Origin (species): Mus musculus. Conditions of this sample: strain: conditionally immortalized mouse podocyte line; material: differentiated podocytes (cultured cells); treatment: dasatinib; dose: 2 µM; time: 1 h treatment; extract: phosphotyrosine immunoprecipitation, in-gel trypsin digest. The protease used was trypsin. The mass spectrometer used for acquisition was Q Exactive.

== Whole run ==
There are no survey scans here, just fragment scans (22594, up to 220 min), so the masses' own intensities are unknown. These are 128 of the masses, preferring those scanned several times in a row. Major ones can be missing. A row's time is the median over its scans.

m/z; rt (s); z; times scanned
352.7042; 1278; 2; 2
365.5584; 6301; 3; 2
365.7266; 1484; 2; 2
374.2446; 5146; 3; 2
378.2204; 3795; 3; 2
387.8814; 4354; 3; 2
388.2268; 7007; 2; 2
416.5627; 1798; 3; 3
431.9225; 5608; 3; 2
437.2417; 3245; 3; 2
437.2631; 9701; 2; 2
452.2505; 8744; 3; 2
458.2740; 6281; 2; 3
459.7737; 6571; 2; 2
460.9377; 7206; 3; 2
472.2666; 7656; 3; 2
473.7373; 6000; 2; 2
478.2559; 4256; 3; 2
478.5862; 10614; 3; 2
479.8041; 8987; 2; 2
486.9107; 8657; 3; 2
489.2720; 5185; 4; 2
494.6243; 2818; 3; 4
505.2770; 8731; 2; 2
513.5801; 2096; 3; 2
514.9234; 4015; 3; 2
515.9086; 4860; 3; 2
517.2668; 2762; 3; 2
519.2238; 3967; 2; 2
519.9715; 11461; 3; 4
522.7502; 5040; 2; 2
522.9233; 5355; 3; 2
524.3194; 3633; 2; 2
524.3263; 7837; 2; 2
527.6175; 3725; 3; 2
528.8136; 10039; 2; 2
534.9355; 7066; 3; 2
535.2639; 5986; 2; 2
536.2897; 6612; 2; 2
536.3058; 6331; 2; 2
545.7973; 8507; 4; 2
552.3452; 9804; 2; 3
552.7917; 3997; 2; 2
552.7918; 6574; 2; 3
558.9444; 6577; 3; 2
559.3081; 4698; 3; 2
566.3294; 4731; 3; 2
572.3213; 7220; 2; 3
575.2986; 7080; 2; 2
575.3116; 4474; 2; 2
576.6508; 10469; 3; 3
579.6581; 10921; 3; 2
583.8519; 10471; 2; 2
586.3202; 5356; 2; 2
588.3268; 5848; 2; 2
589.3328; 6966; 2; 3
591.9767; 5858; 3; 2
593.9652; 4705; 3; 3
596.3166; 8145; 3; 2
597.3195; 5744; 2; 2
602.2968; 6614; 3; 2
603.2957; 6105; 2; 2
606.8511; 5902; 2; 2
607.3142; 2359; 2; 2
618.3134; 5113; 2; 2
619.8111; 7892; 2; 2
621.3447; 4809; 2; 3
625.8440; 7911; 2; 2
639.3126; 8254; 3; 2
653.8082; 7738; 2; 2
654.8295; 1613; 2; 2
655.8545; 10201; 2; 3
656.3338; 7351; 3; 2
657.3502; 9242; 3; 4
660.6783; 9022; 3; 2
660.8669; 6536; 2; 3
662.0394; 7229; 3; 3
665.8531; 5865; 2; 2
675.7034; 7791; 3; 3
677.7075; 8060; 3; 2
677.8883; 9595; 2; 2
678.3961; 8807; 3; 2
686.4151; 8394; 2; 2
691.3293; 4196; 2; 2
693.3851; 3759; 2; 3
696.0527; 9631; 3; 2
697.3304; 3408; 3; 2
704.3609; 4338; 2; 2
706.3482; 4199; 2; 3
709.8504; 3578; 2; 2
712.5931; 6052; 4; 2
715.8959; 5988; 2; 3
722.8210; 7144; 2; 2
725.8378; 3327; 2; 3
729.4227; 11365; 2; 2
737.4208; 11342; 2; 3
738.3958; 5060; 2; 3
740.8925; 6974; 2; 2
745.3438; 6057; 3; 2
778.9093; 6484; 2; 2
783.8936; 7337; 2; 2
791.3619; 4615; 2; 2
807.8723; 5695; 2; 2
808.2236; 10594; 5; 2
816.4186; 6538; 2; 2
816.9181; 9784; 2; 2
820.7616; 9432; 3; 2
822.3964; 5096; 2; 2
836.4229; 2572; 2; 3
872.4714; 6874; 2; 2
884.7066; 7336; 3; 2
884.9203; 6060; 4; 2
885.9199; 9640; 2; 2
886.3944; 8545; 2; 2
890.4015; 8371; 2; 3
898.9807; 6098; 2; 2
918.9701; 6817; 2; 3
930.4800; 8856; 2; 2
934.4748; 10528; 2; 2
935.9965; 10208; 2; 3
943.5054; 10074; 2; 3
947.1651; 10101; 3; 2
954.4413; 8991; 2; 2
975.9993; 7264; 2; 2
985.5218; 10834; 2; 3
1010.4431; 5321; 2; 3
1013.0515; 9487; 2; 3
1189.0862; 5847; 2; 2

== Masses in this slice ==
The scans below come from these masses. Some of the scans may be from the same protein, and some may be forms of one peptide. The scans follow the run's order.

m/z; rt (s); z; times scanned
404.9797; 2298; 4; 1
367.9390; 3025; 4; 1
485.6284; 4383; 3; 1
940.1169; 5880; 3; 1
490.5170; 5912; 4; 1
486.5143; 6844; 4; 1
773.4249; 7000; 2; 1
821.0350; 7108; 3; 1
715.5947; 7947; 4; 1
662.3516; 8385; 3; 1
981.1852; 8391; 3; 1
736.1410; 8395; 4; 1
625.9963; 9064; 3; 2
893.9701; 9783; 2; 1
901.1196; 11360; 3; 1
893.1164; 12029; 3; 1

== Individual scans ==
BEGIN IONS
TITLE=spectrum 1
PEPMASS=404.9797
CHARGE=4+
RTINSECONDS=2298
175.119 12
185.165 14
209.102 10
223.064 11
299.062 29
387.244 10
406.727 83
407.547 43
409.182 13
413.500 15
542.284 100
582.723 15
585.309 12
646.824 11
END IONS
Proposed peptide: VLLAHGVDARPGGQAR 90%
Peak assignments: {"y1": 175.119, "a2": 185.165, "internal AH": 209.102, "y8++": 406.727, "y12+++": 407.547, "internal HGVD": 409.182, "y11++": 542.284, "y6": 585.309}

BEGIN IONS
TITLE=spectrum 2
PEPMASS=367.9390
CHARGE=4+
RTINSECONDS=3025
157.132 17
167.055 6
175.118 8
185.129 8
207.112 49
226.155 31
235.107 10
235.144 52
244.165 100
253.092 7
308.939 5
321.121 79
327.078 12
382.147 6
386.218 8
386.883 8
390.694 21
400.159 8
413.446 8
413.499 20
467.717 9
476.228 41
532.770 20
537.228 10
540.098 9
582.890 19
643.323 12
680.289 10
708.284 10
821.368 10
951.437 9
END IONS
Proposed peptide: VYAALGNHDFHPK 90%
Peak assignments: {"internal AL-CO": 157.132, "internal AL": 185.129, "internal YA-CO": 207.112, "y2-H2O": 226.155, "internal YA": 235.107, "a2": 235.144, "y2": 244.165, "internal HD": 253.092, "y6++": 390.694, "y8-NH3++": 467.717, "y8++": 476.228, "y9++": 532.770, "y5": 643.323, "y8": 951.437}

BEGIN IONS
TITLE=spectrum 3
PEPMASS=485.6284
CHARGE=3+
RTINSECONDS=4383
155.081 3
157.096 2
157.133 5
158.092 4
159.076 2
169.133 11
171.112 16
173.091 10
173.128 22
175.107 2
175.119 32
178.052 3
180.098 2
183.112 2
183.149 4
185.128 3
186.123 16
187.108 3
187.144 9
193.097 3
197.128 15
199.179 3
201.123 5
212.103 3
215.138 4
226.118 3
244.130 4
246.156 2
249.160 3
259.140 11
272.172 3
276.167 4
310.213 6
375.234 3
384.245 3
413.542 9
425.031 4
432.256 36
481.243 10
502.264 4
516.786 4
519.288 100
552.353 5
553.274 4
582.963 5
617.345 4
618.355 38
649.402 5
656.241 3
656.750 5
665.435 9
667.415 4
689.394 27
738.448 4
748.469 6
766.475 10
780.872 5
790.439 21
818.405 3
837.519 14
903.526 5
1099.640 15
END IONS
Proposed peptide: VAGKPVLTAVSGVTR 99%
Peak assignments: {"internal TA-H2O": 155.081, "internal GV": 157.096, "y1-NH3": 158.092, "internal PV-CO": 169.133, "b2": 171.112, "internal TA": 173.091, "internal VT-CO": 173.128, "y1": 175.119, "internal VT-H2O": 183.112, "internal GK": 186.123, "internal VS": 187.108, "internal LT-CO": 187.144, "internal PV": 197.128, "internal VT": 201.123, "internal LT": 215.138, "internal VSG-H2O": 226.118, "internal VSG": 244.130, "y2-NH3": 259.140, "y2": 276.167, "internal PVL": 310.213, "y3": 375.234, "y4": 432.256, "y5-NH3": 502.264, "y5": 519.288, "b6": 552.353, "y6": 618.355, "b7": 665.435, "y7": 689.394, "b8-H2O": 748.469, "b8": 766.475, "y8": 790.439, "b9": 837.519, "y9": 903.526, "y11": 1099.640}

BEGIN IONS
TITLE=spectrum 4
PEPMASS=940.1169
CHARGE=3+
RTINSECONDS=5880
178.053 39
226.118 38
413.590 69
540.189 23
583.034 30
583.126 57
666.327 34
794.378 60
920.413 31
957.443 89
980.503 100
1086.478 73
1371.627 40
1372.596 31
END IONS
Proposed peptide: KTTTYTQGVPQNQGDLEYQMSTTAR 90%
Peak assignments: {"internal PQ": 226.118, "y6": 666.327, "y7": 794.378, "y8": 957.443, "b9": 980.503, "y9": 1086.478, "y12": 1371.627}

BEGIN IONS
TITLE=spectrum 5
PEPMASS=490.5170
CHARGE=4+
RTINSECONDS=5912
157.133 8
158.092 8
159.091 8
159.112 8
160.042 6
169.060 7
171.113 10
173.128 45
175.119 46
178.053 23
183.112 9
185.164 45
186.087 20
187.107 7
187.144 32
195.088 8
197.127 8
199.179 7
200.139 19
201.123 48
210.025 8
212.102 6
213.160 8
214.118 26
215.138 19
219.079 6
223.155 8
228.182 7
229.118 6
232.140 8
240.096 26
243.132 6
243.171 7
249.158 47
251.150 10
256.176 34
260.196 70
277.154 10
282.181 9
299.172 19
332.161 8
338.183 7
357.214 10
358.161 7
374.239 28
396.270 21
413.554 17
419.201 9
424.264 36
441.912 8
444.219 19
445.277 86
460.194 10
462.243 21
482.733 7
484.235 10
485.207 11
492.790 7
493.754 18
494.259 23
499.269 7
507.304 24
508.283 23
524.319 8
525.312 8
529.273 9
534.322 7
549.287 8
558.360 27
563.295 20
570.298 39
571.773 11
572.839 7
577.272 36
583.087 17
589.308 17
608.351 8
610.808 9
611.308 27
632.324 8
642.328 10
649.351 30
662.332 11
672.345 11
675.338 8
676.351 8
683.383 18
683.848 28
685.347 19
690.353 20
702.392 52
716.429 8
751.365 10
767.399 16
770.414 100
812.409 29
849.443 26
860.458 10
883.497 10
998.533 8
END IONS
Proposed peptide: RVPATTLYAHFEQANIK 99%
Peak assignments: {"a2": 228.182, "y2-NH3": 243.171, "b2": 256.176, "y2": 260.196, "internal ANI": 299.172, "y3-NH3": 357.214, "y3": 374.239, "a4": 396.270, "b4": 424.264, "y4": 445.277, "y8++": 493.754, "y8++ isotope": 494.259, "b5-H2O": 507.304, "b5-NH3": 508.283, "b5": 525.312, "y9++": 529.273, "b6-H2O": 608.351, "y10++": 610.808, "y6-NH3": 685.347, "y7": 849.443}

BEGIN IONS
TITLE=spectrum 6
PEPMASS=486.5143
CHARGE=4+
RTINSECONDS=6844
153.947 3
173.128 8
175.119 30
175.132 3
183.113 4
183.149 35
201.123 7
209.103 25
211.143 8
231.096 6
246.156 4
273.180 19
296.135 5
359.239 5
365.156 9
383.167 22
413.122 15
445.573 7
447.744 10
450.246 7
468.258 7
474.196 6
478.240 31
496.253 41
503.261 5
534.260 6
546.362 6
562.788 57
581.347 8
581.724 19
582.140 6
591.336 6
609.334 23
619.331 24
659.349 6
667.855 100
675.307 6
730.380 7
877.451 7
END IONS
Proposed peptide: HASSILPITEFSDITRR 99%
Peak assignments: {"internal SI-CO": 173.128, "y1": 175.119, "internal SI-H2O": 183.113, "internal LP-CO": 183.149, "internal SI": 201.123, "b2": 209.103, "internal LP": 211.143, "internal TE": 231.096, "y4++": 273.180, "b3": 296.135, "b4-H2O": 365.156, "b4": 383.167, "y11+++": 445.573, "y7++": 447.744, "a5": 468.258, "b5-H2O": 478.240, "b5": 496.253, "y8-H2O++": 503.261, "y9++": 562.788, "b6": 609.334, "y10++": 619.331, "y11-NH3++": 659.349, "y11++": 667.855, "y6-NH3": 730.380, "y7-NH3": 877.451}

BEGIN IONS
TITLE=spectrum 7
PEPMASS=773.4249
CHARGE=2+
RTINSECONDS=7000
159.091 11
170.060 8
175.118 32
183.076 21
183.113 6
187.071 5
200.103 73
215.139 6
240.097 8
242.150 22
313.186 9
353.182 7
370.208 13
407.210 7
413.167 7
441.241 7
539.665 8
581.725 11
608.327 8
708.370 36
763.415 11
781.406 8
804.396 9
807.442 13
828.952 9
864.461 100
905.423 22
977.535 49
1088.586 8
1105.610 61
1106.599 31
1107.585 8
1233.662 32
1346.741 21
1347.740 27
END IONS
Proposed peptide: AQLQQLGVTLSMTR 99%
Peak assignments: {"y1": 175.118, "b2-NH3": 183.076, "b2": 200.103, "internal TL": 215.139, "internal QL": 242.150, "b3": 313.186, "internal QLQ": 370.208, "y3": 407.210, "b4": 441.241, "y11-H2O++": 608.327, "y6": 708.370, "y7": 807.442, "y8": 864.461, "y9": 977.535, "y10-NH3": 1088.586, "y10": 1105.610, "y11": 1233.662, "y12": 1346.741, "y12 isotope": 1347.740}

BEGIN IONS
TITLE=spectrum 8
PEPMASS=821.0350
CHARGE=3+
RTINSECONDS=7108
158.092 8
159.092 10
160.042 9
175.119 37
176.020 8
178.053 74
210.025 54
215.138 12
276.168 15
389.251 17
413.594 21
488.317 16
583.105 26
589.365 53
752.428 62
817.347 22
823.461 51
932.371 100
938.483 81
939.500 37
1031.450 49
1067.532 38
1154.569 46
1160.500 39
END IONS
Proposed peptide: IRC[Carbamidomethyl]EEEDVEM[Oxidation]SEDAYTVLTR 99%
Peak assignments: {"y1-NH3": 158.092, "y1": 175.119, "internal LT": 215.138, "y2": 276.168, "y3": 389.251, "y4": 488.317, "y5": 589.365, "y6": 752.428, "b6": 817.347, "y7": 823.461, "b7": 932.371, "y8": 938.483, "b8": 1031.450, "y9": 1067.532, "y10": 1154.569, "b9": 1160.500}

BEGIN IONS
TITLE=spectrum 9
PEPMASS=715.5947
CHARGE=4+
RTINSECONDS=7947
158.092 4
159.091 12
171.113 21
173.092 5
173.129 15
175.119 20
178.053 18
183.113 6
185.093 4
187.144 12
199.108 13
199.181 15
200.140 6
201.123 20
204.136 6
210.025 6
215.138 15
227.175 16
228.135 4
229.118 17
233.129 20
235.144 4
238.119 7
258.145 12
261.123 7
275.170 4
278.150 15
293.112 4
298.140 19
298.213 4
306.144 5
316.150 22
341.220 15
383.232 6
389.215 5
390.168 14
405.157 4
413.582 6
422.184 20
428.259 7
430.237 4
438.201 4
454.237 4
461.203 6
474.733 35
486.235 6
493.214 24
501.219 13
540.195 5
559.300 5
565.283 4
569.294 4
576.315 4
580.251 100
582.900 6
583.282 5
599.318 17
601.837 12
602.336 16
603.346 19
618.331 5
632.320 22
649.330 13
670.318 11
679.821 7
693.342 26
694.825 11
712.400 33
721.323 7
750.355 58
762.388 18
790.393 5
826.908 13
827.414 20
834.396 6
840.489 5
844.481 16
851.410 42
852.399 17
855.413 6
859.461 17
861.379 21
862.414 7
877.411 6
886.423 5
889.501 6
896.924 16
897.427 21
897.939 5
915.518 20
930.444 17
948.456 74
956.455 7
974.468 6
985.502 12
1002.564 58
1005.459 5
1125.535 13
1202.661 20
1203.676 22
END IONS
Proposed peptide: VDRDILKEM[Oxidation]FPYEASTPTGISASC[Carbamidomethyl]R 99%
Peak assignments: {"y1-NH3": 158.092, "internal GI": 171.113, "internal IS-CO": 173.129, "y1": 175.119, "internal IS-H2O": 183.113, "internal TP": 199.108, "internal IL-CO": 199.181, "internal IS": 201.123, "internal IL": 227.175, "internal DI": 229.118, "internal PY-CO": 233.129, "internal KE": 258.145, "internal PY": 261.123, "internal YE": 293.112, "internal PYE": 390.168, "y3-NH3": 405.157, "y3": 422.184, "b11+++": 454.237, "internal PYEA": 461.203, "y9++": 474.733, "b4": 486.235, "y4": 493.214, "y5": 580.251, "b5": 599.318, "b10++": 632.320, "b17+++": 670.318, "y6": 693.342, "b6": 712.400, "y7": 750.355, "b12++": 762.388, "b13++": 826.908, "b13++ isotope": 827.414, "b7": 840.489, "y8": 851.410, "b14++": 862.414, "b15-H2O++": 896.924, "b15-NH3++": 897.427, "y9-H2O": 930.444, "y9": 948.456, "b16++": 956.455}

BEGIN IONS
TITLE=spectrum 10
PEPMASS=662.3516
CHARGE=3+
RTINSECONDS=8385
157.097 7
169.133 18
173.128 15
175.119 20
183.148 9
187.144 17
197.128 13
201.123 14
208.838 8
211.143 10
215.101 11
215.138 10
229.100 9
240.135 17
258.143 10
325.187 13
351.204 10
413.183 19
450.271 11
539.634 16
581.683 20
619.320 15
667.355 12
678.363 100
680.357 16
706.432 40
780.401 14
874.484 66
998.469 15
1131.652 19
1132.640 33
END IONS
Proposed peptide: VDNPDSEKLIPVPMVGFK 90%
Peak assignments: {"b2": 215.101, "y3": 351.204, "y4": 450.271, "y6": 678.363, "y8": 874.484, "b9": 998.469}

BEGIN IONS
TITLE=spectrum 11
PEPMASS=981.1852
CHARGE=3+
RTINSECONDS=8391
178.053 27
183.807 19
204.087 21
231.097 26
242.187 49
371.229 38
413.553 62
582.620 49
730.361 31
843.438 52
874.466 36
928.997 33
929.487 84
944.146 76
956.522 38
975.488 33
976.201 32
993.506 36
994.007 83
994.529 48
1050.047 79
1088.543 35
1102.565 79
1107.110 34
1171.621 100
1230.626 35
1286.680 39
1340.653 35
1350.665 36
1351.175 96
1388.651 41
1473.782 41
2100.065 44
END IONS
Proposed peptide: IKEETEIIEGEVVEIQIDRPATGTGSK 90%
Peak assignments: {"b2": 242.187, "b3": 371.229, "b6": 730.361, "b7": 843.438, "y9": 874.466, "y18++": 928.997, "b8": 956.522, "parent-NH3+++": 975.488, "y19++": 993.506, "y19++ isotope": 994.007, "y20++": 1050.047, "y11": 1102.565, "y12": 1230.626, "y25++": 1350.665, "y25++ isotope": 1351.175}

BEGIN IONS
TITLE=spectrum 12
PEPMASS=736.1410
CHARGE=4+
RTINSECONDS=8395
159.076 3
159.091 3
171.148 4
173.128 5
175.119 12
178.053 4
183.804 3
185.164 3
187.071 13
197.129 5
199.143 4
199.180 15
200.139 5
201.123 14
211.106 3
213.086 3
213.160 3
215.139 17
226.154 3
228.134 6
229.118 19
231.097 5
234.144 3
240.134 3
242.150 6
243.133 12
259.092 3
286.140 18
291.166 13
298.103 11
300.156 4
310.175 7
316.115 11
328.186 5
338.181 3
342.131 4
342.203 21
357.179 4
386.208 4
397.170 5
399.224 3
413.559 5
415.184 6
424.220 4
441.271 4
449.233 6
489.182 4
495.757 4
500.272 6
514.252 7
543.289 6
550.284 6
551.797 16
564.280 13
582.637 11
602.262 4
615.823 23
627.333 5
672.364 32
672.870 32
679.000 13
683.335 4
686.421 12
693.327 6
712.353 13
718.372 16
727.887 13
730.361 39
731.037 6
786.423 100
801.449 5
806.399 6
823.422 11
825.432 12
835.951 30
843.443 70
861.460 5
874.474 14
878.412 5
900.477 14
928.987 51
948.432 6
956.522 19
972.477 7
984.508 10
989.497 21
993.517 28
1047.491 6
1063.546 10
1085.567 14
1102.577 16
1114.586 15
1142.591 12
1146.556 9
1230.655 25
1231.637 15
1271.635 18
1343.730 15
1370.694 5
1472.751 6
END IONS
Same neutral mass as scan 11, in a different charge state and at about the same time. Shared peaks include that scan's b6, b7, b8, y9, y11, y18++ and y19++.
Proposed peptide: IKEETEIIEGEVVEIQIDRPATGTGSK 98%
Peak assignments: {"internal TG": 159.076, "internal VV-CO": 171.148, "internal EG": 187.071, "internal VV": 199.143, "internal EV-CO": 201.123, "internal EV-H2O": 211.106, "internal ET-H2O": 213.086, "internal EI-CO": 215.139, "internal EV": 229.118, "internal ET": 231.097, "y2": 234.144, "internal IQ": 242.150, "internal EI": 243.133, "internal EE": 259.092, "internal GEV": 286.140, "y3": 291.166, "internal EGE-H2O": 298.103, "internal IEG": 300.156, "internal EVV-H2O": 310.175, "internal EGE": 316.115, "internal EVV": 328.186, "internal VEI": 342.203, "internal QID": 357.179, "internal EGEV": 415.184, "internal VVEI": 441.271, "y5": 449.233, "internal EETE": 489.182, "b4": 500.272, "b9++": 543.289, "y6": 550.284, "y11++": 551.797, "y12++": 615.823, "y13++": 672.364, "y13++ isotope": 672.870, "b6-H2O": 712.353, "y8": 718.372, "y14-H2O++": 727.887, "b6": 730.361, "y15++": 786.423, "b7-H2O": 825.432, "y16++": 835.951, "b7": 843.443, "y9": 874.474, "y17++": 900.477, "y18++": 928.987, "b8": 956.522, "y10-NH3": 972.477, "y19-H2O++": 984.508, "y10": 989.497, "y19++": 993.517, "b9": 1085.567, "y11": 1102.577, "b10": 1142.591, "y12": 1230.655, "b11": 1271.635, "y13": 1343.730, "b12": 1370.694, "y14": 1472.751}

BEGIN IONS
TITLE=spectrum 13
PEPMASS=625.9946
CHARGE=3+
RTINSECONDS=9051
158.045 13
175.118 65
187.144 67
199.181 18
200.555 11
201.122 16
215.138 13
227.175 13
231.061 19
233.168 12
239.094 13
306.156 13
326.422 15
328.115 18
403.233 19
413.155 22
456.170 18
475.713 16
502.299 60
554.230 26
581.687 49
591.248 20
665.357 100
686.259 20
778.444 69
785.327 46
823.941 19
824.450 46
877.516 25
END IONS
Proposed peptide: TLPDDQTEVVIYVVER 90%
Peak assignments: {"y1": 175.118, "a2": 187.144, "b2": 215.138, "internal DD": 231.061, "internal PDD": 328.115, "y3": 403.233, "internal PDDQ": 456.170, "y4": 502.299, "y5": 665.357, "internal PDDQTE": 686.259, "y6": 778.444, "y7": 877.516}

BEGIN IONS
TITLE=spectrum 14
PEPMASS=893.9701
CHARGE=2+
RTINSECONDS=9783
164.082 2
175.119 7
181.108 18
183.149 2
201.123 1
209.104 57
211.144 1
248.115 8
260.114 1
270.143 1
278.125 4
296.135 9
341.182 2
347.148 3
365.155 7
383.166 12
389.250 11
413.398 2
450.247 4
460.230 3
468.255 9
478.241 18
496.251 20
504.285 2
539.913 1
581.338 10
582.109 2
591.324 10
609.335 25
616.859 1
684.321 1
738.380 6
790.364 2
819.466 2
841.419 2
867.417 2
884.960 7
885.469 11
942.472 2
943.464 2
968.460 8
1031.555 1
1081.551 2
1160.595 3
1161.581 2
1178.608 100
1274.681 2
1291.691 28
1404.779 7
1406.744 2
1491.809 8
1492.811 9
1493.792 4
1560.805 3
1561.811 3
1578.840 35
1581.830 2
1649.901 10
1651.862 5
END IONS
Relative to scan 6, the neutral mass is about 156.10 Da lighter. The peaks in common include that scan's b2, b3, b4, b5, b6 and y1.
Proposed peptide: HASSILPITEFSDITR 99%
Peak assignments: {"y1": 175.119, "a2": 181.108, "internal LP-CO": 183.149, "internal SI": 201.123, "b2": 209.104, "internal LP": 211.144, "b3-H2O": 278.125, "b3": 296.135, "b4-H2O": 365.155, "b4": 383.166, "y3": 389.250, "a5": 468.255, "b5-H2O": 478.241, "b5": 496.251, "y4": 504.285, "a6": 581.338, "b6-H2O": 591.324, "b6": 609.335, "y6": 738.380, "b8": 819.466, "y7": 867.417, "parent-H2O++": 884.960, "parent-NH3++": 885.469, "y8": 968.460, "b10-H2O": 1031.555, "y9": 1081.551, "y10-H2O": 1160.595, "y10-NH3": 1161.581, "y10": 1178.608, "y11": 1291.691, "y12": 1404.779, "y13": 1491.809, "y13 isotope": 1492.811, "y14-NH3": 1561.811, "y14": 1578.840}

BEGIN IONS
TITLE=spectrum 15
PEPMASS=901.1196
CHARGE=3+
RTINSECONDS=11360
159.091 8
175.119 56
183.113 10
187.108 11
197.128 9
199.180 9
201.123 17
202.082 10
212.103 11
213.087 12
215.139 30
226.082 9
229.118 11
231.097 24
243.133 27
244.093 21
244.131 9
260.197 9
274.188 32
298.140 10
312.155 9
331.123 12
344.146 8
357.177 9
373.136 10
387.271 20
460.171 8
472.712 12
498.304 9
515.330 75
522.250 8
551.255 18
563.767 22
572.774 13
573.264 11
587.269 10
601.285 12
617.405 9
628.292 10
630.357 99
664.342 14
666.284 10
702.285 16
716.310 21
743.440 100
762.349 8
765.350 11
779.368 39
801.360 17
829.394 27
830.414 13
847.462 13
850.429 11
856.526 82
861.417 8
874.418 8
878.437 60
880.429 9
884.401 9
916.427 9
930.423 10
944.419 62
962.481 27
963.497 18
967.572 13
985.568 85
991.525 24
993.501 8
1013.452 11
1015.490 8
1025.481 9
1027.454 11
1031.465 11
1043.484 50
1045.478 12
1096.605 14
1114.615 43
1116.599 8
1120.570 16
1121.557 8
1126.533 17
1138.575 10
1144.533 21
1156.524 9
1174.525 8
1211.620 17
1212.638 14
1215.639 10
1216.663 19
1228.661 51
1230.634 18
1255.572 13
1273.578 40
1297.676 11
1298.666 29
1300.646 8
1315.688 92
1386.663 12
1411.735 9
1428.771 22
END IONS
Proposed peptide: LEDKDDLDVTELSNEELLDQLVR 99%
Peak assignments: {"y1": 175.119, "internal VT-H2O": 183.113, "internal VT": 201.123, "internal SN": 202.082, "internal TE-H2O": 213.087, "a2": 215.139, "internal NE-H2O": 226.082, "internal DL": 229.118, "internal TE": 231.097, "b2": 243.133, "internal NE": 244.093, "internal DK": 244.131, "y2": 274.188, "internal SNE": 331.123, "internal DDL": 344.146, "internal LDQ": 357.177, "internal NEE": 373.136, "y3": 387.271, "b8++": 472.712, "y4-NH3": 498.304, "y4": 515.330, "b9++": 522.250, "b10-H2O++": 563.767, "b10++": 572.774, "b5": 601.285, "b11-H2O++": 628.292, "y5": 630.357, "b6": 716.310, "y6": 743.440, "b7": 829.394, "y7": 856.526, "a8": 916.427, "b8": 944.419, "y8": 985.568, "a9": 1015.490, "b9-H2O": 1025.481, "b9": 1043.484, "y9-H2O": 1096.605, "y9": 1114.615, "b10-H2O": 1126.533, "b10": 1144.533, "y10-NH3": 1211.620, "y10": 1228.661, "b11-H2O": 1255.572, "b11": 1273.578, "y11-H2O": 1297.676, "y11-NH3": 1298.666, "y11": 1315.688, "b12": 1386.663, "y12-NH3": 1411.735, "y12": 1428.771}

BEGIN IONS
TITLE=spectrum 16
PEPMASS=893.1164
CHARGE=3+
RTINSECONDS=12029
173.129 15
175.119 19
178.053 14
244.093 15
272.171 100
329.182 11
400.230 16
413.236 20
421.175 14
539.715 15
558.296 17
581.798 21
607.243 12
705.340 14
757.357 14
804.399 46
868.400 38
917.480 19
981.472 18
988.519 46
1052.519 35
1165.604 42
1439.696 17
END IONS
Proposed peptide: TTM[Oxidation]ALTLGGTIYC[Carbamidomethyl]LIALYM[Oxidation]ASQPR 90%
Peak assignments: {"y1": 175.119, "y2": 272.171, "internal TLGG": 329.182, "y3": 400.230, "b4": 421.175, "y5": 558.296, "y6": 705.340, "y7-CH4SO": 804.399, "y7": 868.400, "y8-CH4SO": 917.480, "y8": 981.472, "y9-CH4SO": 988.519, "y9": 1052.519, "y10": 1165.604}

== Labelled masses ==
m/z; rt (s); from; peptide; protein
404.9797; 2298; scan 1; VLLAHGVDARPGGQAR; Chst7
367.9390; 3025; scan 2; VYAALGNHDFHPK; Smpdl3b
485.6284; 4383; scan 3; VAGKPVLTAVSGVTR; Zc3h11a
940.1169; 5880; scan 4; KTTTYTQGVPQNQGDLEYQMSTTAR; Jup
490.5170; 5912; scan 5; RVPATTLYAHFEQANIK; Nup54
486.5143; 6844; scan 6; HASSILPITEFSDITRR; Tmpo
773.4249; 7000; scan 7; AQLQQLGVTLSMTR; Nup54
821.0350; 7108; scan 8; IRC[Carbamidomethyl]EEEDVEM[Oxidation]SEDAYTVLTR; Ruvbl2
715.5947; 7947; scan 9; VDRDILKEM[Oxidation]FPYEASTPTGISASC[Carbamidomethyl]R; Tmpo
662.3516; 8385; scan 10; VDNPDSEKLIPVPMVGFK; Nup54
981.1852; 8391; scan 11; IKEETEIIEGEVVEIQIDRPATGTGSK; Ruvbl2
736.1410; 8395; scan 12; IKEETEIIEGEVVEIQIDRPATGTGSK; Ruvbl2
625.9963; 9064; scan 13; TLPDDQTEVVIYVVER; Nup54
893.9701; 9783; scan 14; HASSILPITEFSDITR; Tmpo
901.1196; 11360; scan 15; LEDKDDLDVTELSNEELLDQLVR; Tmpo
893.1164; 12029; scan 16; TTM[Oxidation]ALTLGGTIYC[Carbamidomethyl]LIALYM[Oxidation]ASQPR; Cox7a2l

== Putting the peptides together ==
- Scans 5, 7, 10 and 13: 4 peptides of Nuclear pore complex protein Nup54 (Nup54, Q8BTS4). These scans cover residues 235-250, 258-288 and 317-334 of its 510 residues.
- Scans 6, 9, 14 and 15: 4 peptides of Lamina-associated polypeptide 2, isoforms beta/delta/epsilon/gamma (Tmpo, Q61029). These scans cover residues 103-125, 303-319 and 339-363 of its 452 residues.
- Scans 8, 11 and 12: 2 peptides of RuvB-like 2 (Ruvbl2, Q9WTM5). These scans cover residues 131-157 and 373-392 of its 463 residues.